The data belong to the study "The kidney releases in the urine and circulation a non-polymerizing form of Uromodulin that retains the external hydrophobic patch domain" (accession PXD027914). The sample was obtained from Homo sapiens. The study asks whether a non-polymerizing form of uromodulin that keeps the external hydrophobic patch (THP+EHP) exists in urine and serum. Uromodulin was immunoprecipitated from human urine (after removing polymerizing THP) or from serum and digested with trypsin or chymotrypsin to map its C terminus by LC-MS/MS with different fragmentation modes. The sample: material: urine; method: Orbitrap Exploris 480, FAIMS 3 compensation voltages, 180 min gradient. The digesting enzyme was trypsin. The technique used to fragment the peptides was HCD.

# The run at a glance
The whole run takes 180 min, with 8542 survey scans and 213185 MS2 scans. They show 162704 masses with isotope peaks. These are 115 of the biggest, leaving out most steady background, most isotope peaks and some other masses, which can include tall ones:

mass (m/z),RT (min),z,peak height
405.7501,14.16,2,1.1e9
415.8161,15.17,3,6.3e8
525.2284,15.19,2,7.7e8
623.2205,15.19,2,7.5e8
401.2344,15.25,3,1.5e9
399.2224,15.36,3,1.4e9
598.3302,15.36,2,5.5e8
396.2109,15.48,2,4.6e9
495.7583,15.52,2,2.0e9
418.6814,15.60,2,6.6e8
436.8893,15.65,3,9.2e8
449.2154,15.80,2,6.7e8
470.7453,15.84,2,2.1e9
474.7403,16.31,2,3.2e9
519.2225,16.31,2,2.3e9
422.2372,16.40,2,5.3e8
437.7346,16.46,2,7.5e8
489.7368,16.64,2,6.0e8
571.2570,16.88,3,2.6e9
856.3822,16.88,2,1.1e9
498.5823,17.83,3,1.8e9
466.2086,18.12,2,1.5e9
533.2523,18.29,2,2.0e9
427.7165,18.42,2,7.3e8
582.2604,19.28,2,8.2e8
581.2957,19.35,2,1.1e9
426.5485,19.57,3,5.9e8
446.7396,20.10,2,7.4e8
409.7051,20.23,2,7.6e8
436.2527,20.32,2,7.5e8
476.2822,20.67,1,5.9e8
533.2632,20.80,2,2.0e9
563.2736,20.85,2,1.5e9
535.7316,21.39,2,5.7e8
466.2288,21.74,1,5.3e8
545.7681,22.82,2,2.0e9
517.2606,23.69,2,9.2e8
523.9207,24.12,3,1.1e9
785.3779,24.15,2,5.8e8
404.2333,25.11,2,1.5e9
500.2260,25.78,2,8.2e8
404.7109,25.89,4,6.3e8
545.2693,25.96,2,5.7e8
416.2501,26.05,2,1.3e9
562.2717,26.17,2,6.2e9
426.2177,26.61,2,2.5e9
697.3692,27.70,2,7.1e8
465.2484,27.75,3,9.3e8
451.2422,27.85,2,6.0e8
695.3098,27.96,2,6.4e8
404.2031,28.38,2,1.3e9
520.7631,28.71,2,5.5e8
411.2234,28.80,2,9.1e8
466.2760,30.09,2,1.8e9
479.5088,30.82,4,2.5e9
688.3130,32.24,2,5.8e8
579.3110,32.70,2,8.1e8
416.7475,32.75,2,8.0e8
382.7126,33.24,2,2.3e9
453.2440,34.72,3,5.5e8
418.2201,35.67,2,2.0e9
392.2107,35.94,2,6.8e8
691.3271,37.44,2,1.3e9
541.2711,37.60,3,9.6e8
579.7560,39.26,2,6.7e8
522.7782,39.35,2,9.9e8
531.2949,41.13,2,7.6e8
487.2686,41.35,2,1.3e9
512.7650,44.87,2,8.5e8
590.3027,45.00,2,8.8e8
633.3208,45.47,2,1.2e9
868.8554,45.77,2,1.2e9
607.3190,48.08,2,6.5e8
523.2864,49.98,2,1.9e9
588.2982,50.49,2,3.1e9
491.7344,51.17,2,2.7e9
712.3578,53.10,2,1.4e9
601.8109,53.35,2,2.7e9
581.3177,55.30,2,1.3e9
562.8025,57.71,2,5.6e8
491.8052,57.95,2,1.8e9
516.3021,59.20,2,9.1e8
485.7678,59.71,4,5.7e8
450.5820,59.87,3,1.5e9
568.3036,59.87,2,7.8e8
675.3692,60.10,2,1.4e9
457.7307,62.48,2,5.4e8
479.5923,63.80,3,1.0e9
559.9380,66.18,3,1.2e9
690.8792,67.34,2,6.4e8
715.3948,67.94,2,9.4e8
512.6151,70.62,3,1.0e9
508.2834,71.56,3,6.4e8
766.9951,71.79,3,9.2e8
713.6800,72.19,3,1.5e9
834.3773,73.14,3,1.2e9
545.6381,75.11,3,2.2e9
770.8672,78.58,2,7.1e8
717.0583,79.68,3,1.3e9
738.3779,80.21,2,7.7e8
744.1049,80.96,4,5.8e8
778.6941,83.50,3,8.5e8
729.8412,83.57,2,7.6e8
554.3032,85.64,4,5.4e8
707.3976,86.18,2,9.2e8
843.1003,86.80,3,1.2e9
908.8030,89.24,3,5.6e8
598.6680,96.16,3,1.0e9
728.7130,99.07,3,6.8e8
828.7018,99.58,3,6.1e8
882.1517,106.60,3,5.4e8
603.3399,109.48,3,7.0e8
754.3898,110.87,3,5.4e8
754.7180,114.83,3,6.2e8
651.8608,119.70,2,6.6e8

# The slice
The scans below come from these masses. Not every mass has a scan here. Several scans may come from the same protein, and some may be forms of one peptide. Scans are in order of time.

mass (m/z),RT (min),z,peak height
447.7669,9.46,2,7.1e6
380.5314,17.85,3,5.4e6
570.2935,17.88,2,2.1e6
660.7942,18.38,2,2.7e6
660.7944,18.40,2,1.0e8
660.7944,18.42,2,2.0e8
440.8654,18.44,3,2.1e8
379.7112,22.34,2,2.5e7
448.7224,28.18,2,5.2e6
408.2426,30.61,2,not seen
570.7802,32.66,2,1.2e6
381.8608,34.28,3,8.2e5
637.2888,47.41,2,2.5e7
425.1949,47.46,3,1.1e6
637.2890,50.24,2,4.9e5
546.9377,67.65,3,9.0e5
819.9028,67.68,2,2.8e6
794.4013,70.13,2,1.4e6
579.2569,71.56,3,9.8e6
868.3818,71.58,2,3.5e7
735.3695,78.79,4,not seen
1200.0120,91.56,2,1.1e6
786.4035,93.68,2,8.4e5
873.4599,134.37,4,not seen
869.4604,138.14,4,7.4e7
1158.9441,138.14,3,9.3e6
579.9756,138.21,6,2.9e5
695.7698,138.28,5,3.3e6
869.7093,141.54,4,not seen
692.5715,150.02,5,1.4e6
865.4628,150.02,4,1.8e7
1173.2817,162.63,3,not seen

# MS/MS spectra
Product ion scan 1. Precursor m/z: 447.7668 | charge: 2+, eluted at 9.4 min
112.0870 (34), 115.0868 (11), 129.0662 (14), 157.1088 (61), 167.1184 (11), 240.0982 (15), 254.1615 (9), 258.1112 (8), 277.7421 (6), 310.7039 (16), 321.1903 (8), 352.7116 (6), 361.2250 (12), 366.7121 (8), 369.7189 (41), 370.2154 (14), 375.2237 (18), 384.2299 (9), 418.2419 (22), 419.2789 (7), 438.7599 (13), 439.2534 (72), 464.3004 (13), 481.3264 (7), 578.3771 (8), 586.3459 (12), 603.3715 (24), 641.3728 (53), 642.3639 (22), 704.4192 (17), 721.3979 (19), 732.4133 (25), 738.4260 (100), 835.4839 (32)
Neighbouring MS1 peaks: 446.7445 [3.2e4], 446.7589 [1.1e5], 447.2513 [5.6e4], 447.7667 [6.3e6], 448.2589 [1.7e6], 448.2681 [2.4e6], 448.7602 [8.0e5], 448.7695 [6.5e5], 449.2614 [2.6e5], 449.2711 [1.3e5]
Fragment assignments: none
Best hit: no peptide assigned

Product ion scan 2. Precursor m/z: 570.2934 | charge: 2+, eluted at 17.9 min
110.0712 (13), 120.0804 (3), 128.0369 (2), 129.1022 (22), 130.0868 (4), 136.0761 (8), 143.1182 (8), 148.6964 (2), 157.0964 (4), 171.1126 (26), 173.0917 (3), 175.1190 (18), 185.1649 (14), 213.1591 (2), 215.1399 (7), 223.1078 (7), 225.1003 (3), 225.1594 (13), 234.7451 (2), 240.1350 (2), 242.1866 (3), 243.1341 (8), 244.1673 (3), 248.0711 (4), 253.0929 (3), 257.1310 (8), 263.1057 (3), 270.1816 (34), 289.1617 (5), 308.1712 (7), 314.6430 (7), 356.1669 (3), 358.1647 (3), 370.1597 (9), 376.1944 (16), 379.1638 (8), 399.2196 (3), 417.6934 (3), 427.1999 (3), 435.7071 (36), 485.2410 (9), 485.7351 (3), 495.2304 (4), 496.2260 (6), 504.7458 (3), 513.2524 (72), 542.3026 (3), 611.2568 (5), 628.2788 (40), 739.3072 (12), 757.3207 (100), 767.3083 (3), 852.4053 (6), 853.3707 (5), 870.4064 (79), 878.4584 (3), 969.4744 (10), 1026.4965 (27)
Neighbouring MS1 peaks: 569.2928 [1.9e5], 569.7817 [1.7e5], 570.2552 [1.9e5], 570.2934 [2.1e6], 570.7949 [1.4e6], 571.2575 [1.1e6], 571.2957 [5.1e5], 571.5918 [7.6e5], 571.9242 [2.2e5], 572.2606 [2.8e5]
Fragment assignments: immonium H at 110.07, int(GV-CO) at 129.10, a2 at 143.12, int(GV) at 157.10, b2 at 171.11, y1 at 175.12, int(VI-CO) at 185.16, int(VI) at 213.16, int(IE-CO) at 215.14, int(HS) at 225.10, a3 at 242.19, int(IE) at 243.13, int(DH) at 253.09, b3 at 270.18, y2 at 289.16, y5²⁺ at 314.64, y6-H2O²⁺ at 370.16, y3 at 376.19, y6²⁺ at 379.16, y7²⁺ at 435.71, y8²⁺ at 485.24, y4-NH3 at 496.23, y9-H2O²⁺ at 504.75, y4 at 513.25, y5-NH3 at 611.26, y5 at 628.28, y6-H2O at 739.31, y6 at 757.32, y7 at 870.41, y8 at 969.47, y9 at 1026.50
Best hit: LGVIEDHSNR - high, 99%
From: Endoplasmin (HSP90B1, P14625) (or a close relative)

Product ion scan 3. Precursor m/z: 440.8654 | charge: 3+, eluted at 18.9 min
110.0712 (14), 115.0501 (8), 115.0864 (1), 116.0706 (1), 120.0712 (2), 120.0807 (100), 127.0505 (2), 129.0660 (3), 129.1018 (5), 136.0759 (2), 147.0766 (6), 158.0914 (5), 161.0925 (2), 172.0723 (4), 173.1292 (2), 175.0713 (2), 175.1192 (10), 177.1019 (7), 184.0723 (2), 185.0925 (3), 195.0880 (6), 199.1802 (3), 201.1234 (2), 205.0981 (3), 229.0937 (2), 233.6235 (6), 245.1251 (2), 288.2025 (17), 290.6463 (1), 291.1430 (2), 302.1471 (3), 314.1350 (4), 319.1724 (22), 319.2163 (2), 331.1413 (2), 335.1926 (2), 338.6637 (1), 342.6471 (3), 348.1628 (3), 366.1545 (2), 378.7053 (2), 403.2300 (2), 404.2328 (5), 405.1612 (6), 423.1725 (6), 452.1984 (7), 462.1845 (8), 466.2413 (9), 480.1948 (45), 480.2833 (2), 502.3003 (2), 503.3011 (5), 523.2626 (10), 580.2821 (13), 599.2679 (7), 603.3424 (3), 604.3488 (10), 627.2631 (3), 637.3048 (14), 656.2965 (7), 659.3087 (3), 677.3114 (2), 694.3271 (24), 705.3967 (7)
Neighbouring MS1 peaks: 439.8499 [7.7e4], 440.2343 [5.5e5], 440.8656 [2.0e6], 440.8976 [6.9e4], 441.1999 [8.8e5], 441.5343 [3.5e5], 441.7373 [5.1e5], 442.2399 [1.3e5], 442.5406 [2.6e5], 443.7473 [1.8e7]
Fragment assignments: immonium H at 110.07, int(GG) at 115.05, immonium F at 120.08, y1-NH3 at 158.09, int(GGG) at 172.07, y1 at 175.12, int(GF-CO) at 177.10, b2 at 195.09, int(GF) at 205.10, int(GGGG) at 229.09, y4²⁺ at 233.62, y2-NH3 at 245.13, y6²⁺ at 290.65, y3-NH3 at 302.15, b8²⁺ at 314.14, y3 at 319.17, y8-H2O²⁺ at 338.66, b9²⁺ at 342.65, b5 at 366.15, b6-H2O at 405.16, b6 at 423.17, a7 at 452.20, b7-H2O at 462.18, y4 at 466.24, b7 at 480.19, y5 at 523.26, y6 at 580.28, a8 at 599.27, b8 at 627.26, y7 at 637.30, y8 at 694.33
Best hit: HGGGGGGFGGGGFGSR - high, 99%
From: Keratin, type II cytoskeletal 2 epidermal (KRT2, P35908) (or a close relative), a common contaminant

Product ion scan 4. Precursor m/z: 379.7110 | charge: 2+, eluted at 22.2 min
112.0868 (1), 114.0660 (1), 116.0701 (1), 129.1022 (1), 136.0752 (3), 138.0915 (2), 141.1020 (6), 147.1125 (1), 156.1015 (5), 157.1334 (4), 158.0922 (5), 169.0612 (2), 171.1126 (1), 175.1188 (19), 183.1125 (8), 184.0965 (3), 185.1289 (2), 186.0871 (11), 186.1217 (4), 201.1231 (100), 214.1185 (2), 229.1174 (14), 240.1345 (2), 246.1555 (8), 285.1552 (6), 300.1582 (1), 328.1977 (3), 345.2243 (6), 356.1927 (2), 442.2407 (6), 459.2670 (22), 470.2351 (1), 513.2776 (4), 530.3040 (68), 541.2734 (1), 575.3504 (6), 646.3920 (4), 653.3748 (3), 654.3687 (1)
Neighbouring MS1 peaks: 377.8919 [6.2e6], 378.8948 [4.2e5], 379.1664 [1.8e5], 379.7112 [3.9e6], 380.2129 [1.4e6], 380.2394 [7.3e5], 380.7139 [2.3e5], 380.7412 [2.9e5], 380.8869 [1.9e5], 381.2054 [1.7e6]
Fragment assignments: immonium R-NH3 at 112.09, y1-NH3 at 158.09, int(VA) at 171.11, y1 at 175.12, int(AN) at 186.09, a2 at 201.12, b2 at 229.12, int(VAN) at 285.16, b3 at 300.16, y3-NH3 at 328.20, y3 at 345.22, int(ANGL) at 356.19, y4-NH3 at 442.24, y4 at 459.27, y5-NH3 at 513.28, y5 at 530.30
Best hit: EVANGLR - fairly high, 95%
From: HHIP-like protein 2 (HHIPL2, Q6UWX4) (or a close relative)

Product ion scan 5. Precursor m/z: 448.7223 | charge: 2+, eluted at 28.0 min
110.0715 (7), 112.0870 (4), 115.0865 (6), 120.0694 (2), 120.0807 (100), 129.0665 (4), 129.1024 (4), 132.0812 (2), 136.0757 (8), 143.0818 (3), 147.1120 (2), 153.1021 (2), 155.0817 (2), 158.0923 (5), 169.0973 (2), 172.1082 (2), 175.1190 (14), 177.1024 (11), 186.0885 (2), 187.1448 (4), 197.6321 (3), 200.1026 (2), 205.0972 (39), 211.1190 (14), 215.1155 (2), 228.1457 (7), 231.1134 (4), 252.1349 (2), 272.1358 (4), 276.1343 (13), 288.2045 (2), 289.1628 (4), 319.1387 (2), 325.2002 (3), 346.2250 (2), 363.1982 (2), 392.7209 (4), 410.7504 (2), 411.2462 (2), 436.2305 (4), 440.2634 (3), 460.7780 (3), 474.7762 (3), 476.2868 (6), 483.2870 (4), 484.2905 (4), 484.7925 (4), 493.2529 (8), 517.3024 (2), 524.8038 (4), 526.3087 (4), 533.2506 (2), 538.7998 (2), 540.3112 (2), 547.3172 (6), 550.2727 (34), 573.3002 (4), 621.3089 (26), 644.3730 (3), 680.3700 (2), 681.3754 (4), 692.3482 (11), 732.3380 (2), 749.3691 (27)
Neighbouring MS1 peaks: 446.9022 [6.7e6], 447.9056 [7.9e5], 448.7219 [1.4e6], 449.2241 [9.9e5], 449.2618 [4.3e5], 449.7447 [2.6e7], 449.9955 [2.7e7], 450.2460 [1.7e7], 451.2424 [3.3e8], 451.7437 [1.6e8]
Fragment assignments: immonium R-NH3 at 112.09, int(AA-CO) at 115.09, immonium F at 120.08, int(GA) at 129.07, int(AA) at 143.08, y1-NH3 at 158.09, y1 at 175.12, a2 at 177.10, int(AGG) at 186.09, int(GAA) at 200.10, b2 at 205.10, y2-NH3 at 215.12, y3-NH3 at 272.14, b3 at 276.13, y3 at 289.16, int(GGFG) at 319.14, y4 at 436.23, y5 at 493.25, y6-NH3 at 533.25, y6 at 550.27, y7 at 621.31, y8 at 692.35, y9-NH3 at 732.34, y9 at 749.37
Best hit: FGAAGGFGGR - high, 99%
From: Keratin, type II cytoskeletal 2 epidermal (KRT2, P35908) (or a close relative), a common contaminant

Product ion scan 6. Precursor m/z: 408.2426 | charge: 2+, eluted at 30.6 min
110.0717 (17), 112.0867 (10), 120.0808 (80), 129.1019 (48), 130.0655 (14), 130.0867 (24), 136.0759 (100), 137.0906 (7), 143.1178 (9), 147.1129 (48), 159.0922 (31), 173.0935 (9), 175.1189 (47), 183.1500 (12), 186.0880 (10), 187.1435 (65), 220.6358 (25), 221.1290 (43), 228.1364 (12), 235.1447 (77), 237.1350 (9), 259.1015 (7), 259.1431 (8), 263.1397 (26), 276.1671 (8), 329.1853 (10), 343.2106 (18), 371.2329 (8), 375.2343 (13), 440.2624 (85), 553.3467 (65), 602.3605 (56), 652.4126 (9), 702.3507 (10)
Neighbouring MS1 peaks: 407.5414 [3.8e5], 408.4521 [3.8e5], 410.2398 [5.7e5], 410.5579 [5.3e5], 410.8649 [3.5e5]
Fragment assignments: immonium R-NH3 at 112.09, immonium Y at 136.08, y1 at 175.12, y4²⁺ at 220.64, a2 at 235.14, b2 at 263.14, y3 at 343.21, y4 at 440.26, y5 at 553.35, y6 at 652.41
Best hit: YVLPPAR - high, 99%

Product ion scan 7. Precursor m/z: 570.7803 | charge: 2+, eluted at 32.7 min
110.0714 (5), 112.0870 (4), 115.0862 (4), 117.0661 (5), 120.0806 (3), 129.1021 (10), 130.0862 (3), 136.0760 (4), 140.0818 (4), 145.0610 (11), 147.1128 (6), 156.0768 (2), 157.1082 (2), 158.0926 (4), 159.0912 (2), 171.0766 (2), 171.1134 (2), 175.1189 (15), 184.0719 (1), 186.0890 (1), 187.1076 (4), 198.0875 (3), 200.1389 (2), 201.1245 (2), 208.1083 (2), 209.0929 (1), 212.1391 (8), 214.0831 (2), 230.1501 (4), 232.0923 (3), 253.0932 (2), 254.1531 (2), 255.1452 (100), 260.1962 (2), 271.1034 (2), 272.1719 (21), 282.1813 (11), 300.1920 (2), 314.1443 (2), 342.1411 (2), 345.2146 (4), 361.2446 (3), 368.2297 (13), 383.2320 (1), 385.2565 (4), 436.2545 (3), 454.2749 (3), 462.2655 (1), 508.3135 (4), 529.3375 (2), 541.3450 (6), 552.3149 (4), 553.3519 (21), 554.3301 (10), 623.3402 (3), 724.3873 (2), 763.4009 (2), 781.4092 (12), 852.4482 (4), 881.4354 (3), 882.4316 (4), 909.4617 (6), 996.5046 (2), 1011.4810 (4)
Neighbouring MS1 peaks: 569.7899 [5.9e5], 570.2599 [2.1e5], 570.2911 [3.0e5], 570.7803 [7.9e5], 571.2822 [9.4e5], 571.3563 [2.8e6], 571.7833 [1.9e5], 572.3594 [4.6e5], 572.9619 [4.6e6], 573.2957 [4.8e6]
Fragment assignments: a2 at 117.07, immonium F at 120.08, y1-H2O at 129.10, y1-NH3 at 130.09, b2 at 145.06, y1 at 147.11, b3-H2O at 214.08, b3 at 232.09, y2 at 260.20, b4-H2O at 271.10, b5-H2O at 342.14, y3 at 361.24, y4 at 508.31, y5 at 623.34, y6 at 724.39, y7-H2O at 763.40, y7 at 781.41, y8 at 852.45, y9 at 909.46, y10 at 996.50
Best hit: SGSGAGTDFTLK - high, 99%
From: Probable non-functional immunoglobulin kappa variable 2D-24 (IGKV2D-24, A0A075B6R9) (or a close relative)

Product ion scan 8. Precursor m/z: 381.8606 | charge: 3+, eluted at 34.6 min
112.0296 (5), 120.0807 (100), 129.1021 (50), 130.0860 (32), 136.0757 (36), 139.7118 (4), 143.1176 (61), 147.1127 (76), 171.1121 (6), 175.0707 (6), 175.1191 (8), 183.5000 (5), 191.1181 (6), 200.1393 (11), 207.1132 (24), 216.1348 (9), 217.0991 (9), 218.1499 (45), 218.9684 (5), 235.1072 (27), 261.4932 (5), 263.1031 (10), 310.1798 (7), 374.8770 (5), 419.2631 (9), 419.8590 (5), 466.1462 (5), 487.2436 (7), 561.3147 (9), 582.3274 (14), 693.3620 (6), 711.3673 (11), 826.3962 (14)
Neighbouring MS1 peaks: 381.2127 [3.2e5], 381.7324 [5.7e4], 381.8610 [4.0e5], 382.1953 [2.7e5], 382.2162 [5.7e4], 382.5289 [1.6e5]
Fragment assignments: immonium F at 120.08, y1-H2O at 129.10, y1-NH3 at 130.09, immonium Y at 136.08, a2 at 143.12, y1 at 147.11, b2 at 171.11, int(SK) at 216.13, int(FD-CO) at 235.11, int(FD) at 263.10, y4 at 419.26, y8²⁺ at 487.24, y5 at 582.33, y6-H2O at 693.36, y6 at 711.37, y7 at 826.40
Best hit: GLFDEYGSKK - fairly high, 95%
From: Endoplasmin (HSP90B1, P14625) (or a close relative)

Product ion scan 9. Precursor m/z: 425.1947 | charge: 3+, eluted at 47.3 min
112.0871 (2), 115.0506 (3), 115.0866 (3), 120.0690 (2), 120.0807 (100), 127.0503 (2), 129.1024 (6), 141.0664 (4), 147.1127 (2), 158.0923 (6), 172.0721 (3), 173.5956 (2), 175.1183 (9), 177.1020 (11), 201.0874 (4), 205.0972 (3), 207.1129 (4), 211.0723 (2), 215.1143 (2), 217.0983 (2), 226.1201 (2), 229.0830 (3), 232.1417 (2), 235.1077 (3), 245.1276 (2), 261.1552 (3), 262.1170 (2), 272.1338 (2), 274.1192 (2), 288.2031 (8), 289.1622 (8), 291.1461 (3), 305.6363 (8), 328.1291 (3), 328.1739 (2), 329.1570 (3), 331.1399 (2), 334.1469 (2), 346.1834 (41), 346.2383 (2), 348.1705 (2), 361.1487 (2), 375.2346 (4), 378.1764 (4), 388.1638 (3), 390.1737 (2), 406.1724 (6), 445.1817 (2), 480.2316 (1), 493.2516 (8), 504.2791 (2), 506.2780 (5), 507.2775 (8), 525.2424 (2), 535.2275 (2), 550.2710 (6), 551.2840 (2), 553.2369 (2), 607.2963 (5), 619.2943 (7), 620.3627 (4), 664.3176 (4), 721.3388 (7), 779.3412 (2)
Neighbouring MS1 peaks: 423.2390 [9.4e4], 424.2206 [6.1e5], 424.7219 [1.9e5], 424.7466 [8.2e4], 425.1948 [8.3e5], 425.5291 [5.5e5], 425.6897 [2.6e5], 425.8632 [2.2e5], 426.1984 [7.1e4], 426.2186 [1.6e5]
Fragment assignments: immonium R-NH3 at 112.09, int(GG) at 115.05, immonium F at 120.08, y1-NH3 at 158.09, int(GGG) at 172.07, y4²⁺ at 173.60, y1 at 175.12, int(GF-CO) at 177.10, int(GF) at 205.10, a2 at 207.11, y2-NH3 at 215.11, b2-H2O at 217.10, y2 at 232.14, b2 at 235.11, int(GGF) at 262.12, y3-NH3 at 272.13, b3-H2O at 274.12, y3 at 289.16, y4-H2O at 328.17, y4-NH3 at 329.16, b4-H2O at 331.14, y4 at 346.18, a5 at 378.18, b5-H2O at 388.16, b5 at 406.17, y5 at 493.25, a6 at 525.24, b6-H2O at 535.23, y6 at 550.27, b6 at 553.24, y7 at 607.30, y8 at 664.32, y9 at 721.34
Best hit: FSGGGFGGGGFGGGR - high, 99%
From: Keratin, type II cytoskeletal 2 epidermal (KRT2, P35908) (or a close relative), a common contaminant

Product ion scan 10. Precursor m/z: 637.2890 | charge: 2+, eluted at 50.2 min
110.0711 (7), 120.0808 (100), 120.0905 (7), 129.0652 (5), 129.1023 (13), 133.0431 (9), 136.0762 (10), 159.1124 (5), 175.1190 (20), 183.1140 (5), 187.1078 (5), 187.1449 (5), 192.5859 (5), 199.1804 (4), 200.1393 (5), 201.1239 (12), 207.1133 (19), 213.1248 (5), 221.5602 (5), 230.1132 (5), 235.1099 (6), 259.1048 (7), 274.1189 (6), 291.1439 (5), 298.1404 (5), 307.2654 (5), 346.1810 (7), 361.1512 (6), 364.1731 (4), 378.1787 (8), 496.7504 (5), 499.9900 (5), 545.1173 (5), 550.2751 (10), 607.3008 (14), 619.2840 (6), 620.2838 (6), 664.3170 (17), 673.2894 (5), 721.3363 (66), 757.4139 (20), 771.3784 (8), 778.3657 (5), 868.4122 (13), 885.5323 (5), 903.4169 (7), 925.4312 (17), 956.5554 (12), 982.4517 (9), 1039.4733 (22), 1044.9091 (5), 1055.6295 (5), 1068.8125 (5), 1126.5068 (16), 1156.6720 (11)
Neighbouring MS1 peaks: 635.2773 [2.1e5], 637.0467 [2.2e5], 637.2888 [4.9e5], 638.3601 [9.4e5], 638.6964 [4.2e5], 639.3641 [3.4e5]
The same neutral mass as scan 9, in a different charge state, but 3 min later. Recurring here: that scan's b2, y1, y4, y6, y7, y8 and y9.
Fragment assignments: immonium F at 120.08, y1 at 175.12, a2 at 207.11, b2 at 235.11, int(SGGG) at 259.10, b3-H2O at 274.12, y4 at 346.18, y6 at 550.28, y7 at 607.30, y8 at 664.32, y9 at 721.34, y10 at 868.41, y11 at 925.43, y12 at 982.45, y13 at 1039.47, y14 at 1126.51
Best hit: FSGGGFGGGGFGGGR - high, 99%
From: Keratin, type II cytoskeletal 2 epidermal (KRT2, P35908) (or a close relative), a common contaminant

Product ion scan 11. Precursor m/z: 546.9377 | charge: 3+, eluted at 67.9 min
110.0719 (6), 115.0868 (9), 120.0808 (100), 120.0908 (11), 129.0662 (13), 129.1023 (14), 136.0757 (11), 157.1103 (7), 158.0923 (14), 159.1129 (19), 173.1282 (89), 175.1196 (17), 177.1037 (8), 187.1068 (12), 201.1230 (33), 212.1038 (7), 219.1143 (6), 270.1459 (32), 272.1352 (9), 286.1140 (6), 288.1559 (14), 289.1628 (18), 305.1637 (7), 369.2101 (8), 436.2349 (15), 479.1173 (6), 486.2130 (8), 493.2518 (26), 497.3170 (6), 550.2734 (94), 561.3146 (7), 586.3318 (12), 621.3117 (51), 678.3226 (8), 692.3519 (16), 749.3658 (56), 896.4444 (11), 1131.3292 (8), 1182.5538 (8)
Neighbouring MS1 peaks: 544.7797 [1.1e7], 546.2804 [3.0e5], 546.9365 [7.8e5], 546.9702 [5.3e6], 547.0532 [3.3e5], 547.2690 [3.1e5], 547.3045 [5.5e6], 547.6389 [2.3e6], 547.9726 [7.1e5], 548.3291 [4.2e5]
Compared with scan 5, this peptide measures about 742.36 Da heavier. Recurring here: that scan's y1, y3, y4, y5, y6, y7, y8 and y9.
Fragment assignments: immonium F at 120.08, int(AG) at 129.07, y1-H2O at 157.11, y1-NH3 at 158.09, int(SV-CO) at 159.11, a2 at 173.13, y1 at 175.12, int(SV) at 187.11, b2 at 201.12, b3-H2O at 270.15, y3-NH3 at 272.14, b3 at 288.16, y3 at 289.16, b4-H2O at 369.21, y4 at 436.23, y5 at 493.25, y6 at 550.27, y7 at 621.31, y8 at 692.35, y9 at 749.37, y10 at 896.44
Best hit: SISVAGGGGGFGAAGGFGGR - high, 99%
From: Keratin, type II cytoskeletal 2 epidermal (KRT2, P35908) (or a close relative), a common contaminant

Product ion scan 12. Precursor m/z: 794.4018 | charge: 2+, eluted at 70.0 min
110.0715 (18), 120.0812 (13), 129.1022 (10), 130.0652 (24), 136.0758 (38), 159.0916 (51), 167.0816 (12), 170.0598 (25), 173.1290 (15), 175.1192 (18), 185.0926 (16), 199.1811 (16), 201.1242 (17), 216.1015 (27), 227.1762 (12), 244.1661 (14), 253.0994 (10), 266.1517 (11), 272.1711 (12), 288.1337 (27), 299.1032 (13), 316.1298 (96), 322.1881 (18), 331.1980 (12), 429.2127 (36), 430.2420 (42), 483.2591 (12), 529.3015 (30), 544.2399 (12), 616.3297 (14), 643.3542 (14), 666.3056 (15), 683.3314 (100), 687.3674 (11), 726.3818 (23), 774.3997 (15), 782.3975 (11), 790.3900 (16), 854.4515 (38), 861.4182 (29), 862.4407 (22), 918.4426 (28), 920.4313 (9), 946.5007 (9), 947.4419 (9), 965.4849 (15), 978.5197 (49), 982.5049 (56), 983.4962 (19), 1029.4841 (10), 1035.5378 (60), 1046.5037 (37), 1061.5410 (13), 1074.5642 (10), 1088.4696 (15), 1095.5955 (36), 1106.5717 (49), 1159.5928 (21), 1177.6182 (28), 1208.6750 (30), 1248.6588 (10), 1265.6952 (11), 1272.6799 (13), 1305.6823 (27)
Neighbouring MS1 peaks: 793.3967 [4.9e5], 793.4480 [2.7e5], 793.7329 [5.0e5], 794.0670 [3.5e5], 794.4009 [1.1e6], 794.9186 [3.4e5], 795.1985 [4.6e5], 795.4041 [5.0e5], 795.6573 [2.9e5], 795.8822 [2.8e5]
Fragment assignments: immonium W at 159.09, y2 at 272.17, a2 at 288.13, b2 at 316.13, b3 at 429.21, y4 at 430.24, y5 at 529.30, y6 at 643.35, y7 at 790.39, y8-CH4SO at 854.45, y8 at 918.44, y9-CH4SO at 982.50, y9-NH3 at 1029.48, y9 at 1046.50, y10-CH4SO at 1095.60, y10 at 1159.59, y11-CH4SO at 1208.68, y11 at 1272.68
Best hit: WELLQQM(ox)NVGTRP - high, 99%
From: Keratin, type II cytoskeletal 2 epidermal (KRT2, P35908) (or a close relative), a common contaminant

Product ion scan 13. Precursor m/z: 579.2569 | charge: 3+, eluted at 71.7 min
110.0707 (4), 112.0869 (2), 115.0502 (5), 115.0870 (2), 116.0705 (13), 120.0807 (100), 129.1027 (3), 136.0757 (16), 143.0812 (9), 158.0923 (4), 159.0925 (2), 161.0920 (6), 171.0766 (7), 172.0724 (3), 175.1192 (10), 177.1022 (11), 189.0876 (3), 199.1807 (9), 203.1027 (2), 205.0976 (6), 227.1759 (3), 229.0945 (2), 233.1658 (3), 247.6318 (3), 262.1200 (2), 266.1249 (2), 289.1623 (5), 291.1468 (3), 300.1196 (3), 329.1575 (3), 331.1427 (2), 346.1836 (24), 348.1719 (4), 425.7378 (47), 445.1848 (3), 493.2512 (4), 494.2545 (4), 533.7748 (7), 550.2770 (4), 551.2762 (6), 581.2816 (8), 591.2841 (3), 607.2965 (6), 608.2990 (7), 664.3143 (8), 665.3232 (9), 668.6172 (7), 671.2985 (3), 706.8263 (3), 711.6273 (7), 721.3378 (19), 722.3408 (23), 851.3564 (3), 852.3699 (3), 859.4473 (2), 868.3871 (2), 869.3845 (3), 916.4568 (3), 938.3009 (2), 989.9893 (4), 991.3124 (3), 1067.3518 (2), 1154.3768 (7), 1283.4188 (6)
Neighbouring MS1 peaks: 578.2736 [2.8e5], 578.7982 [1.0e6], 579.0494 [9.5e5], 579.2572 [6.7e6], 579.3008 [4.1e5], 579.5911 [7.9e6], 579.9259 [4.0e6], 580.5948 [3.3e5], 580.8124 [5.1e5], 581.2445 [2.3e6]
Compared with scan 10, the neutral mass is about 462.19 Da heavier. The peaks in common include that scan's y1, y4, y6, y7, y8 and y9.
Fragment assignments: immonium R-NH3 at 112.09, int(GG) at 115.05, immonium F at 120.08, y1-NH3 at 158.09, int(GGG) at 172.07, y1 at 175.12, a2 at 177.10, b2 at 205.10, int(GGGG) at 229.09, b3 at 262.12, y3 at 289.16, y4-NH3 at 329.16, y4 at 346.18, b6-H2O at 445.18, y5 at 493.25, y6 at 550.28, y7 at 607.30, y8 at 664.31, y9 at 721.34, precursor²⁺ at 868.39
Best hit: FGGGSGFSGGGFGGGGFGGGR - high, 99%
From: Keratin, type II cytoskeletal 2 epidermal (KRT2, P35908) (or a close relative), a common contaminant

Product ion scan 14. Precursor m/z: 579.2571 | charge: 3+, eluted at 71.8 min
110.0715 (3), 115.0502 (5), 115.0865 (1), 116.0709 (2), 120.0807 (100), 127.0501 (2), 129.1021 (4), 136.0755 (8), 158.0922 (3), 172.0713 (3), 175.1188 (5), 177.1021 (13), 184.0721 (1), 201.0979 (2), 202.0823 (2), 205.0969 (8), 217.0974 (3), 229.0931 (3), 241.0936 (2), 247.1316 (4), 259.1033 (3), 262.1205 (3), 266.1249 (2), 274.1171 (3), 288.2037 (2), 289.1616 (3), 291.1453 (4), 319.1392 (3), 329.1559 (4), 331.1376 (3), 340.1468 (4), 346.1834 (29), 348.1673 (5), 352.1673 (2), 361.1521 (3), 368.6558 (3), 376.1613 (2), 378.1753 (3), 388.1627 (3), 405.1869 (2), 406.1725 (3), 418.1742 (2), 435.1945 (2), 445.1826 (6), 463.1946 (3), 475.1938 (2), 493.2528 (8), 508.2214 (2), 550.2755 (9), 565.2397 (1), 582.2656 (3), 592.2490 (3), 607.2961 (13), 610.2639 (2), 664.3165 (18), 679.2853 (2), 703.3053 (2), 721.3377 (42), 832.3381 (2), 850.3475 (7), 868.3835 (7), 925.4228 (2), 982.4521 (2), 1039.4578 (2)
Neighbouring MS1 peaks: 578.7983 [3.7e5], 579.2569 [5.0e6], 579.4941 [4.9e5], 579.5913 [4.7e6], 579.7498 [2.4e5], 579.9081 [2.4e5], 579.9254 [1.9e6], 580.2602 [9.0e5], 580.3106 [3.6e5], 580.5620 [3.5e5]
Same precursor as scan 13 and at about the same time. The peaks in common include scan 13's y1, y3, y4, y5, y6, y7, y8 and y9.
Fragment assignments: int(GG) at 115.05, immonium F at 120.08, y1-NH3 at 158.09, int(GGG) at 172.07, y1 at 175.12, a2 at 177.10, int(GGS-H2O) at 184.07, int(GGS) at 202.08, b2 at 205.10, int(GGGG) at 229.09, y5²⁺ at 247.13, int(GGGS) at 259.10, b3 at 262.12, y3 at 289.16, a4 at 291.15, b4 at 319.14, y4-NH3 at 329.16, y4 at 346.18, a5 at 378.18, b5-H2O at 388.16, b5 at 406.17, b6-H2O at 445.18, b6 at 463.19, y5 at 493.25, y6 at 550.28, a7 at 582.27, b7-H2O at 592.25, y7 at 607.30, b7 at 610.26, y8 at 664.32, b8-H2O at 679.29, y9 at 721.34, b11-H2O at 850.35, precursor²⁺ at 868.38, y11 at 925.42, y12 at 982.45
Best hit: FGGGSGFSGGGFGGGGFGGGR - high, 99%
From: Keratin, type II cytoskeletal 2 epidermal (KRT2, P35908) (or a close relative), a common contaminant

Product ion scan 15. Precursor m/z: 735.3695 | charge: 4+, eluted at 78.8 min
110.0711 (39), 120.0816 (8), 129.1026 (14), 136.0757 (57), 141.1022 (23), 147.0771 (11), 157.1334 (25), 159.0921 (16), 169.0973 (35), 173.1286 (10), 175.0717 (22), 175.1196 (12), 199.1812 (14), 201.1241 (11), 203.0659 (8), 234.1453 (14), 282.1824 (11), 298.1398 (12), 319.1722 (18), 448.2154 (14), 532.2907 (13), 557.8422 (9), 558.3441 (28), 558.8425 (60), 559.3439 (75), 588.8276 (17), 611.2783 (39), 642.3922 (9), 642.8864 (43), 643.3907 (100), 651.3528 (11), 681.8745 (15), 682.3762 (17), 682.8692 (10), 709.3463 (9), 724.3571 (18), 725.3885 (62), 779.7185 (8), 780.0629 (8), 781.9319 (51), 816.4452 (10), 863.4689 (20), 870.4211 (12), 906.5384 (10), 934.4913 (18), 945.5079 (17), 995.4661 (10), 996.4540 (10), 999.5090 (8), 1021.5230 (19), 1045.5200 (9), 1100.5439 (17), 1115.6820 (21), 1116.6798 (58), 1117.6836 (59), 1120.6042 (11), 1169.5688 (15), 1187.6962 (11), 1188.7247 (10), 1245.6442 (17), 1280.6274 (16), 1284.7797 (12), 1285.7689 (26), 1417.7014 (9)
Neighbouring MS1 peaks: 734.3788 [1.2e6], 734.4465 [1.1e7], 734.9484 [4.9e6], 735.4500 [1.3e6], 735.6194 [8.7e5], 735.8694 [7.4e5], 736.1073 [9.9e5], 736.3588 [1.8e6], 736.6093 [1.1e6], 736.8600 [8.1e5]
Fragment assignments: immonium H at 110.07, immonium Y at 136.08, a2 at 147.08, immonium W at 159.09, b2 at 175.07, y1 at 175.12, y9²⁺ at 532.29, y10²⁺ at 588.83, y6 at 651.35, y11²⁺ at 681.87, y11²⁺ isotope at 682.38, y12²⁺ at 725.39, y20³⁺ at 779.72, y13²⁺ at 781.93, y14²⁺ at 863.47, y17²⁺ at 999.51, y19²⁺ at 1100.54, y25-NH3²⁺ at 1417.70
Best hit: SSQSLVHSDGNTYLSWLQQRPGQPPR - fairly high, 90%
From: Probable non-functional immunoglobulin kappa variable 2D-24 (IGKV2D-24, A0A075B6R9) (or a close relative)

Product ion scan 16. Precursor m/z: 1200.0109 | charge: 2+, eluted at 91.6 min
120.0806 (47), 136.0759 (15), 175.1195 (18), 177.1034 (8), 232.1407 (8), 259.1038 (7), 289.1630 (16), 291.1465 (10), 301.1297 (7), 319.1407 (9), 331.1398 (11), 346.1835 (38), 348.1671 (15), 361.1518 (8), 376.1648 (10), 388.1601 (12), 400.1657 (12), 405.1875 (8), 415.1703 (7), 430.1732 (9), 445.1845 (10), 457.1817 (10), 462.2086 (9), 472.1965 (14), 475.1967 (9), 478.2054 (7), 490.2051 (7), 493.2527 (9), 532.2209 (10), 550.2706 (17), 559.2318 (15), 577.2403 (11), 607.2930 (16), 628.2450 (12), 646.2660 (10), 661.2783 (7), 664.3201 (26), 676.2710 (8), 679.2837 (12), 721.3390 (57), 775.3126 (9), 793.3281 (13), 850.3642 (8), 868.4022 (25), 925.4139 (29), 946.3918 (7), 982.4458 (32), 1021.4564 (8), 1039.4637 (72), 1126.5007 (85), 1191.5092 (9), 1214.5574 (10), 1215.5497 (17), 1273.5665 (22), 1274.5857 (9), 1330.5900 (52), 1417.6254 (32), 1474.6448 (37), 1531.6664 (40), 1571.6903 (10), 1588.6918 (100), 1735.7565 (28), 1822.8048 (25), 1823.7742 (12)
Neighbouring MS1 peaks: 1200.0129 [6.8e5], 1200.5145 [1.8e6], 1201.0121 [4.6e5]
Against scan 14, this peptide measures about 663.26 Da heavier. The peaks in common include that scan's y4, y5, y6, y7, y8, y9, y11 and y12.
Fragment assignments: immonium F at 120.08, y1 at 175.12, y2 at 232.14, int(GGGS) at 259.10, y3 at 289.16, a4 at 291.15, b4-H2O at 301.13, b4 at 319.14, y4 at 346.18, a5 at 348.17, b5 at 376.16, b6-H2O at 415.17, a7 at 462.21, b7-H2O at 472.20, b7 at 490.21, y5 at 493.25, y6 at 550.27, b8-H2O at 559.23, b8 at 577.24, y7 at 607.29, b9-H2O at 646.27, y8 at 664.32, y9 at 721.34, b10-H2O at 793.33, y10 at 868.40, y11 at 925.41, y12 at 982.45, y13 at 1039.46, y14 at 1126.50, precursor-NH3²⁺ at 1191.51, y15 at 1273.57, y16 at 1330.59, y17 at 1417.63, y18 at 1474.64, y19 at 1531.67, y20 at 1588.69, y21 at 1735.76, y22 at 1822.80
Best hit: GGGFGGGSSFGGGSGFSGGGFGGGGFGGGR - high, 99%
From: Keratin, type II cytoskeletal 2 epidermal (KRT2, P35908) (or a close relative), a common contaminant

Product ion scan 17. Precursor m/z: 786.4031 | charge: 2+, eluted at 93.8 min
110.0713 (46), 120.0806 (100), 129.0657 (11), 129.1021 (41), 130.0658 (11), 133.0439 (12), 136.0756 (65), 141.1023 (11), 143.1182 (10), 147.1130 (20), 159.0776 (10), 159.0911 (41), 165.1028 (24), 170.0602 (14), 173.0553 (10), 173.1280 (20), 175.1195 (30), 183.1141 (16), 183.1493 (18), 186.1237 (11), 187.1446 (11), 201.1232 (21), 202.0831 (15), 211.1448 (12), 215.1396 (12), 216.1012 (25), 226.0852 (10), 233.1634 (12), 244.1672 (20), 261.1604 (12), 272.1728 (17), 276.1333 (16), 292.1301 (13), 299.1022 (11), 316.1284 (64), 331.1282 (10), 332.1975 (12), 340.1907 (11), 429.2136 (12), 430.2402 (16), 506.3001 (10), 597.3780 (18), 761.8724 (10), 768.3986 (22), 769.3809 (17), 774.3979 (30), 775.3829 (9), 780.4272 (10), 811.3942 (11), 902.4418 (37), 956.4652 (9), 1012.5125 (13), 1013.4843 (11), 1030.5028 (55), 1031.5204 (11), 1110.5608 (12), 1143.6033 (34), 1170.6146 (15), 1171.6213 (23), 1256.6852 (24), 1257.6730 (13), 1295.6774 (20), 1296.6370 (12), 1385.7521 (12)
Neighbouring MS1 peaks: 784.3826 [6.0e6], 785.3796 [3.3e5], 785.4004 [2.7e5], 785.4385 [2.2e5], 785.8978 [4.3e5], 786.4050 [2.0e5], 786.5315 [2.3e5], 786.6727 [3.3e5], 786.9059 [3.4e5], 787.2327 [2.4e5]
Against scan 12, the neutral mass is about 16.00 Da lighter. Recurring here: scan 12's b2, b3, y2 and y4. Moved by the same mass: that scan's y7 to 774.40, y8 to 902.44, y9 to 1030.50, y10 to 1143.60, y11 to 1256.69.
Fragment assignments: immonium W at 159.09, y2 at 272.17, b2 at 316.13, b3 at 429.21, y4 at 430.24, y7 at 774.40, y8 at 902.44, y9-H2O at 1012.51, y9-NH3 at 1013.48, y9 at 1030.50, y10 at 1143.60, y11 at 1256.69
Best hit: WELLQQMNVGTRP - high, 99%
From: Keratin, type II cytoskeletal 2 epidermal (KRT2, P35908) (or a close relative), a common contaminant

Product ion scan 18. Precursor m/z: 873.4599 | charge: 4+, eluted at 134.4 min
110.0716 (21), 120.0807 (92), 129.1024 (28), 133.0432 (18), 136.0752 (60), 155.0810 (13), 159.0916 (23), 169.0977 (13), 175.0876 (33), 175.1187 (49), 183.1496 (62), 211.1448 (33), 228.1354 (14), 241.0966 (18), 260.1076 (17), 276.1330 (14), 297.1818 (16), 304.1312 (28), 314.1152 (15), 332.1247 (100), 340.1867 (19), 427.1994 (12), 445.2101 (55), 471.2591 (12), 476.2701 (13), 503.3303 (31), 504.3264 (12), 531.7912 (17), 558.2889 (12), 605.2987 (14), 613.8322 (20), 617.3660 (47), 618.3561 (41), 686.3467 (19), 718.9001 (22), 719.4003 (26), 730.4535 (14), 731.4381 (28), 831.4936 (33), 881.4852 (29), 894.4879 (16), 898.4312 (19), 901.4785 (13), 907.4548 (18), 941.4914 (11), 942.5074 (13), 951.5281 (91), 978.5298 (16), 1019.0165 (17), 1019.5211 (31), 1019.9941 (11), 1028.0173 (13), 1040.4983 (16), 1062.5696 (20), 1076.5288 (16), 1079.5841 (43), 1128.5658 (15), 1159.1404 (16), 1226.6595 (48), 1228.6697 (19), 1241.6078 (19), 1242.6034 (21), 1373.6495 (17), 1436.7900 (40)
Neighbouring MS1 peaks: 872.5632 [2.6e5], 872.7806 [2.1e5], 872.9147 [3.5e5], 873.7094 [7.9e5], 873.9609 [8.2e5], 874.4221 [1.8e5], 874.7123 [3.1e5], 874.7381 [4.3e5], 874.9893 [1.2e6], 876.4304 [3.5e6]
Fragment assignments: immonium F at 120.08, immonium Y at 136.08, immonium W at 159.09, a1 at 175.09, y1 at 175.12, int(PI-CO) at 183.15, int(PI) at 211.14, int(IN) at 228.14, int(FQ) at 276.13, a2 at 304.13, b2-H2O at 314.12, b2 at 332.12, int(LEP) at 340.19, b3-H2O at 427.20, b3 at 445.21, y8²⁺ at 476.27, y4 at 503.33, y9-NH3²⁺ at 531.79, b4 at 558.29, y10²⁺ at 613.83, y5 at 618.36, b5 at 686.35, y12²⁺ at 718.90, y12²⁺ isotope at 719.40, y6 at 731.44, y7 at 894.49, b15-NH3²⁺ at 898.43, y8 at 951.53, y25³⁺ at 978.53, b17-H2O²⁺ at 1019.02, b17-NH3²⁺ at 1019.52, b17²⁺ at 1028.02, y9-NH3 at 1062.57, b18²⁺ at 1076.53, y9 at 1079.58, y20²⁺ at 1159.14, y10 at 1226.66, y12 at 1436.79
Best hit: W(ox)ELLQQM(ox)NVGTRPINLEPIFQGYIDSLKR - medium, 70%
From: Keratin, type II cytoskeletal 2 epidermal (KRT2, P35908) (or a close relative), a common contaminant, if the peptide is right

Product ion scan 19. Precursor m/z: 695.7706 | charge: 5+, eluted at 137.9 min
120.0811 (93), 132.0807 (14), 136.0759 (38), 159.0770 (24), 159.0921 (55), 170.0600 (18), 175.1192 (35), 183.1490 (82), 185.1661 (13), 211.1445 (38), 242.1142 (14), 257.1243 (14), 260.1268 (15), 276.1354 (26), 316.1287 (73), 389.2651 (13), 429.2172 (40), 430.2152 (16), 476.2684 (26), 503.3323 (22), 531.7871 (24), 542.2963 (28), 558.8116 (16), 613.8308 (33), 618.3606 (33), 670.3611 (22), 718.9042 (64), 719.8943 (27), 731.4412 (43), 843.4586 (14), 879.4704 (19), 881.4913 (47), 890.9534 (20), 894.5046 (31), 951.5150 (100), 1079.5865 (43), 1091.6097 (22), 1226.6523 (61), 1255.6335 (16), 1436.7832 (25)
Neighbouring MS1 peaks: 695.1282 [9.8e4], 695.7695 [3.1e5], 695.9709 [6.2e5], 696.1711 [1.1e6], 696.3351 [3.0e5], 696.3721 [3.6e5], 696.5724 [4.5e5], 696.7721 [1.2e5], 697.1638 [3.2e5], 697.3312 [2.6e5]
Fragment assignments: immonium F at 120.08, immonium Y at 136.08, int(GT) at 159.08, immonium W at 159.09, y1 at 175.12, int(PI-CO) at 183.15, int(PI) at 211.14, int(QQ) at 257.12, int(FQ) at 276.14, b2 at 316.13, b3 at 429.22, y8²⁺ at 476.27, y4 at 503.33, y9-NH3²⁺ at 531.79, b4 at 542.30, y10²⁺ at 613.83, y5 at 618.36, b5 at 670.36, y12²⁺ at 718.90, y6 at 731.44, y7 at 894.50, y8 at 951.52, y9 at 1079.59, y10 at 1226.65, y12 at 1436.78
Best hit: WELLQQM(ox)NVGTRPINLEPIFQGYIDSLKR - fairly high, 90%
From: Keratin, type II cytoskeletal 2 epidermal (KRT2, P35908) (or a close relative), a common contaminant

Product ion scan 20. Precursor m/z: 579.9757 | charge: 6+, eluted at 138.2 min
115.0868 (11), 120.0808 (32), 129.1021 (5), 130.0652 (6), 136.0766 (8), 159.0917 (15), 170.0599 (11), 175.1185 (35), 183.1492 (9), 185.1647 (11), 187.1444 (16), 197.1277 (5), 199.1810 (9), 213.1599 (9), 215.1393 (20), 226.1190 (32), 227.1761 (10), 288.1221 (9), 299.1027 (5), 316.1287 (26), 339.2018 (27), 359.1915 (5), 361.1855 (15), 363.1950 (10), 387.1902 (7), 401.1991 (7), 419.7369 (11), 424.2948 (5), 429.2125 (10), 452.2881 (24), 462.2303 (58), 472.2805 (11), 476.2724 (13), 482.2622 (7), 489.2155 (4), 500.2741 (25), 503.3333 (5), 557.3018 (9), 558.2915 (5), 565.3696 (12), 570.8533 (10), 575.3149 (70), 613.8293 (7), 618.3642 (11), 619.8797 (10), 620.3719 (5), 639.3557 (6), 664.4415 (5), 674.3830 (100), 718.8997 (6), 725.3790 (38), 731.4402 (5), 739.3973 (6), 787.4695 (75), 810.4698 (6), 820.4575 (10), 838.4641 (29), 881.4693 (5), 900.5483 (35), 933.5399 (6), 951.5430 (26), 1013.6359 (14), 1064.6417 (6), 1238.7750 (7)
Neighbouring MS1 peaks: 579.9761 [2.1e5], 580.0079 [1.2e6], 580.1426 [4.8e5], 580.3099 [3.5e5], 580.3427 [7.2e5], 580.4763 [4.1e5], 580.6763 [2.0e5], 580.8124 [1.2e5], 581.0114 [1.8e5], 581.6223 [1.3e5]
Same neutral mass as scan 19, in a different charge state and at about the same time. The peaks in common include scan 19's b3, y1, y4, y5, y6, y8²⁺, y10²⁺ and y12²⁺.
Fragment assignments: immonium F at 120.08, immonium Y at 136.08, immonium W at 159.09, y1 at 175.12, b2 at 316.13, b3 at 429.21, y8²⁺ at 476.27, y4 at 503.33, y10²⁺ at 613.83, y5 at 618.36, y12²⁺ at 718.90, y6 at 731.44
Best hit: WELLQQM(ox)NVGTRPINLEPIFQGYIDSLKR - fairly high, 90%
From: Keratin, type II cytoskeletal 2 epidermal (KRT2, P35908) (or a close relative), a common contaminant
Likely also present: ITEGVPQLLIVLTADR (3+, m/z 580.01): b2 at 215.14, y3 at 361.19, y4 at 462.23, b5 at 500.27, y5 at 575.31, y6 at 674.38, b7 at 725.38, y7 at 787.47, b8 at 838.46, y8 at 900.55, y9 at 1013.64, b10 at 1064.64

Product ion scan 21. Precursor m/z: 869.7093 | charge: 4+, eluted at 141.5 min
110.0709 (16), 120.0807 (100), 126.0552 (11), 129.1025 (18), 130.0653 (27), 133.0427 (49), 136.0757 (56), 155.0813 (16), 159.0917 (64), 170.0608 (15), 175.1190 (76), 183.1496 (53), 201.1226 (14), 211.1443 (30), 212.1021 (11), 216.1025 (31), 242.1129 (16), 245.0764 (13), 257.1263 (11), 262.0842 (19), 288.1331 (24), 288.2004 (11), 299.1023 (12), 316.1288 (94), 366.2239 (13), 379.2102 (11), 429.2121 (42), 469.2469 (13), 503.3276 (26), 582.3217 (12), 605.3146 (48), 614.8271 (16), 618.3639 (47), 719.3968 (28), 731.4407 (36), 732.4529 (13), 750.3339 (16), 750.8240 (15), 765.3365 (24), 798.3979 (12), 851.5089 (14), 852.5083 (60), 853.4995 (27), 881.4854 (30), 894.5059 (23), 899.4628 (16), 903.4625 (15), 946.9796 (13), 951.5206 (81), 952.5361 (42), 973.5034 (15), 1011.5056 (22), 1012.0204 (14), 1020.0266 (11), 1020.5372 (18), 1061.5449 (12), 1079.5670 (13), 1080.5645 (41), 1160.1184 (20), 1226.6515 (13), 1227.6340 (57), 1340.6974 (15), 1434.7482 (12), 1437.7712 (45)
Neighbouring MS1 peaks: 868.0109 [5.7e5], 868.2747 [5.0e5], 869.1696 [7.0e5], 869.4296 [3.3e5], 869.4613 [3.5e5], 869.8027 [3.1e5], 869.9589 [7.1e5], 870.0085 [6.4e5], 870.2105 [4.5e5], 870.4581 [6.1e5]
Compared with scan 19, this peptide measures about 0.99 Da heavier. Recurring here: that scan's b2, b3, y1, y4, y5, y6, y7 and y8. Shifted by that mass, divided by the ion's charge: that scan's y9 to 1080.56, y10 to 1227.63, y12 to 1437.77, y12²⁺ to 719.40.
Fragment assignments: immonium F at 120.08, immonium Y at 136.08, immonium W at 159.09, y1 at 175.12, int(PI-CO) at 183.15, int(SL) at 201.12, int(PI) at 211.14, int(QQ) at 257.13, int(M(ox)N) at 262.08, a2 at 288.13, b2 at 316.13, y6²⁺ at 366.22, b3 at 429.21, y4 at 503.33, y10-H2O²⁺ at 605.31, y5 at 618.36, y12²⁺ at 719.40, y6 at 731.44, y7 at 894.51, b16-NH3²⁺ at 946.98, y8 at 951.52, b17-NH3²⁺ at 1011.51, b17²⁺ at 1020.03, b17²⁺ isotope at 1020.54, y9 at 1080.56, y10 at 1227.63, y12 at 1437.77
Best hit: WELLQQM(ox)NVGTRPINLEPIFQ(deam)GYIDSLKR - medium, 80%; alternatively WELLQQMNVGTRP(ox)INLEPIFQ(deam)GYIDSLKR - very low, 5%
The site of the modification is ambiguous.
From: Keratin, type II cytoskeletal 2 epidermal (KRT2, P35908) (or a close relative), a common contaminant

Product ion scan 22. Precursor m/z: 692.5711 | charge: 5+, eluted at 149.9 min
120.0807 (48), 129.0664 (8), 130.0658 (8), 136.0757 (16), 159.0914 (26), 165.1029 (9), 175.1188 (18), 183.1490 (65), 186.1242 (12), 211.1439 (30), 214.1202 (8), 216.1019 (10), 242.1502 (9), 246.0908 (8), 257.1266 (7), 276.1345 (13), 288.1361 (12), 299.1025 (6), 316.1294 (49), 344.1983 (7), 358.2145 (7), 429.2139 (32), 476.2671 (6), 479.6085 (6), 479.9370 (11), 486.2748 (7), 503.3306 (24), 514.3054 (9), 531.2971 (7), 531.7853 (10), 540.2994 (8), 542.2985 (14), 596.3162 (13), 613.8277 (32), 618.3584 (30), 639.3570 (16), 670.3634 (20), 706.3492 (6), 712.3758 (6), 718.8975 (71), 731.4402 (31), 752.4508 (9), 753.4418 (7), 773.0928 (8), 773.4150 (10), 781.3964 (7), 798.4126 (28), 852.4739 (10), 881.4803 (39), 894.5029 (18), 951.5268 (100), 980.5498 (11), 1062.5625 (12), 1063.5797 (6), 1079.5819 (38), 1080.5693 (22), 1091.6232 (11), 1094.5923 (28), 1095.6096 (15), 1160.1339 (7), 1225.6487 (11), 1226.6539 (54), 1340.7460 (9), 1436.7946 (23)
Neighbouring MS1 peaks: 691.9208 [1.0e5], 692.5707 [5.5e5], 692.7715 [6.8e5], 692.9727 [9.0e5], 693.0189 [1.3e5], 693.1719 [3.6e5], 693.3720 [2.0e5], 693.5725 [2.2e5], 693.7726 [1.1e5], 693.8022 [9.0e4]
Against scan 20, this peptide measures about 15.99 Da lighter. The peaks in common include scan 20's b3, y1, y4, y5, y6, y8²⁺, y10²⁺ and y12²⁺.
Fragment assignments: immonium F at 120.08, immonium Y at 136.08, immonium W at 159.09, y1 at 175.12, int(PI-CO) at 183.15, int(NV-CO) at 186.12, int(PI) at 211.14, int(NV) at 214.12, int(LQ) at 242.15, int(MN) at 246.09, int(QQ) at 257.13, int(FQ) at 276.13, a2 at 288.14, b2 at 316.13, int(PIF) at 358.21, b3 at 429.21, y8²⁺ at 476.27, y12³⁺ at 479.61, int(PIFQ) at 486.27, y4 at 503.33, a4 at 514.31, y9-H2O²⁺ at 531.30, y9-NH3²⁺ at 531.79, y9²⁺ at 540.30, b4 at 542.30, y10²⁺ at 613.83, y5 at 618.36, b5 at 670.36, y12²⁺ at 718.90, y6 at 731.44, y20³⁺ at 773.09, b6-NH3 at 781.40, b6 at 798.41, y7 at 894.50, y8 at 951.53, y9-NH3 at 1062.56, y9 at 1079.58, y10 at 1226.65, y12 at 1436.79
Best hit: WELLQQMNVGTRPINLEPIFQGYIDSLKR - high, 99%
From: Keratin, type II cytoskeletal 2 epidermal (KRT2, P35908) (or a close relative), a common contaminant

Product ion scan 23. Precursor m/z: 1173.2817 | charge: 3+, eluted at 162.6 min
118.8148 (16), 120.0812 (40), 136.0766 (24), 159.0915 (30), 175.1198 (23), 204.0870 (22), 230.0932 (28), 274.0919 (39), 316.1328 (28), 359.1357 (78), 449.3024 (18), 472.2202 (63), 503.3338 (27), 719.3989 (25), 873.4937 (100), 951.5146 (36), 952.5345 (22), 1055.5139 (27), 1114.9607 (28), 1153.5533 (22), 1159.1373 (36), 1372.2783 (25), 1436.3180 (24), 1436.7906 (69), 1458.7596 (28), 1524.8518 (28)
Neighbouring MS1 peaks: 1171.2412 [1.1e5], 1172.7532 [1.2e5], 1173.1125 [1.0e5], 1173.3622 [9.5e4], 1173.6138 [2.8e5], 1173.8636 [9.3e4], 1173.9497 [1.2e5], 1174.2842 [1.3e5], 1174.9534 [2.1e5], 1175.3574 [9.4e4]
Fragment assignments: immonium F at 120.08, immonium Y at 136.08, immonium W at 159.09, y1 at 175.12, b1 at 230.09, b2 at 359.14, b3 at 472.22, y4 at 503.33, y20²⁺ at 1159.14, y12 at 1436.79, y25-NH3²⁺ at 1458.76
Best hit: (carb)-WELLQQM(ox)NVGTRPINLEPIFQGYIDSLKR - low, 40%
From: Keratin, type II cytoskeletal 2 epidermal (KRT2, P35908) (or a close relative), a common contaminant, if the peptide is right

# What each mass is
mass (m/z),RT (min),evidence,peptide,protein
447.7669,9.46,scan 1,unknown,-
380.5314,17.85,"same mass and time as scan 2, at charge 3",LGVIEDHSNR,HSP90B1 (or a close relative)
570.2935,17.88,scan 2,LGVIEDHSNR,HSP90B1 (or a close relative)
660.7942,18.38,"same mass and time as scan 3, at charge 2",HGGGGGGFGGGGFGSR,"KRT2 (or a close relative), a contaminant"
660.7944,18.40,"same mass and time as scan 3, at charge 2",HGGGGGGFGGGGFGSR,"KRT2 (or a close relative), a contaminant"
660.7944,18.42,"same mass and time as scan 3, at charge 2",HGGGGGGFGGGGFGSR,"KRT2 (or a close relative), a contaminant"
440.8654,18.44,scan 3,HGGGGGGFGGGGFGSR,"KRT2 (or a close relative), a contaminant"
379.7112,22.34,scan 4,EVANGLR,HHIPL2 (or a close relative)
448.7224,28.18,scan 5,FGAAGGFGGR,"KRT2 (or a close relative), a contaminant"
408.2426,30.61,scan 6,YVLPPAR,-
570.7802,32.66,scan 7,SGSGAGTDFTLK,IGKV2D-24 (or a close relative)
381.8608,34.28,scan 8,GLFDEYGSKK,HSP90B1 (or a close relative)
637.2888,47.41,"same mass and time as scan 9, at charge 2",FSGGGFGGGGFGGGR,"KRT2 (or a close relative), a contaminant"
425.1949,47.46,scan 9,FSGGGFGGGGFGGGR,"KRT2 (or a close relative), a contaminant"
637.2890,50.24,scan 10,FSGGGFGGGGFGGGR,"KRT2 (or a close relative), a contaminant"
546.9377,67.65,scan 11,SISVAGGGGGFGAAGGFGGR,"KRT2 (or a close relative), a contaminant"
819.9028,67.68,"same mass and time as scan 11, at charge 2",SISVAGGGGGFGAAGGFGGR,"KRT2 (or a close relative), a contaminant"
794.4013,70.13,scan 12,WELLQQM(ox)NVGTRP,"KRT2 (or a close relative), a contaminant"
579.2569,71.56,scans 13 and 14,FGGGSGFSGGGFGGGGFGGGR,"KRT2 (or a close relative), a contaminant"
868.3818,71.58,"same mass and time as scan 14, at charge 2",FGGGSGFSGGGFGGGGFGGGR,"KRT2 (or a close relative), a contaminant"
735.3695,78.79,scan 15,SSQSLVHSDGNTYLSWLQQRPGQPPR,IGKV2D-24 (or a close relative)
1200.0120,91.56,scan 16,GGGFGGGSSFGGGSGFSGGGFGGGGFGGGR,"KRT2 (or a close relative), a contaminant"
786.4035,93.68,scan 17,WELLQQMNVGTRP,"KRT2 (or a close relative), a contaminant"
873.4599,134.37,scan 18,W(ox)ELLQQM(ox)NVGTRPINLEPIFQGYIDSLKR (uncertain),"KRT2 (or a close relative), a contaminant, if the peptide is right"
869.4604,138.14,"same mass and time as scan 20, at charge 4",WELLQQM(ox)NVGTRPINLEPIFQGYIDSLKR,"KRT2 (or a close relative), a contaminant"
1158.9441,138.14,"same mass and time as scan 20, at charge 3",WELLQQM(ox)NVGTRPINLEPIFQGYIDSLKR,"KRT2 (or a close relative), a contaminant"
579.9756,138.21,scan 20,WELLQQM(ox)NVGTRPINLEPIFQGYIDSLKR,"KRT2 (or a close relative), a contaminant"
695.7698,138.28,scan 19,WELLQQM(ox)NVGTRPINLEPIFQGYIDSLKR,"KRT2 (or a close relative), a contaminant"
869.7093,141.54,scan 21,WELLQQM(ox)NVGTRPINLEPIFQ(deam)GYIDSLKR (site uncertain),"KRT2 (or a close relative), a contaminant"
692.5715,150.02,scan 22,WELLQQMNVGTRPINLEPIFQGYIDSLKR,"KRT2 (or a close relative), a contaminant"
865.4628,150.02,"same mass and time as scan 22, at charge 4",WELLQQMNVGTRPINLEPIFQGYIDSLKR,"KRT2 (or a close relative), a contaminant"
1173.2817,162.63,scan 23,(carb)-WELLQQM(ox)NVGTRPINLEPIFQGYIDSLKR (only a guess),"KRT2 (or a close relative), a contaminant, if the peptide is right"

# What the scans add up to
- Scans 2 and 8: 2 peptides of Endoplasmin (HSP90B1, P14625). These scans cover residues 396-405 and 494-503 of its 803 residues. Each could also come from a close relative.
- Scans 3, 5, 9, 10, 11, 12, 13, 14, 16, 17, 19, 20, 21 and 22: 8 peptides of Keratin, type II cytoskeletal 2 epidermal (KRT2, P35908), a common contaminant. These scans cover residues 46-61, 73-122 and 210-238 of its 639 residues. Scans 18 and 23 may belong here too.
- Scans 7 and 15: 2 peptides of Probable non-functional immunoglobulin kappa variable 2D-24 (IGKV2D-24, A0A075B6R9). These scans cover residues 45-70 and 88-99 of its 120 residues. Each could also come from a close relative.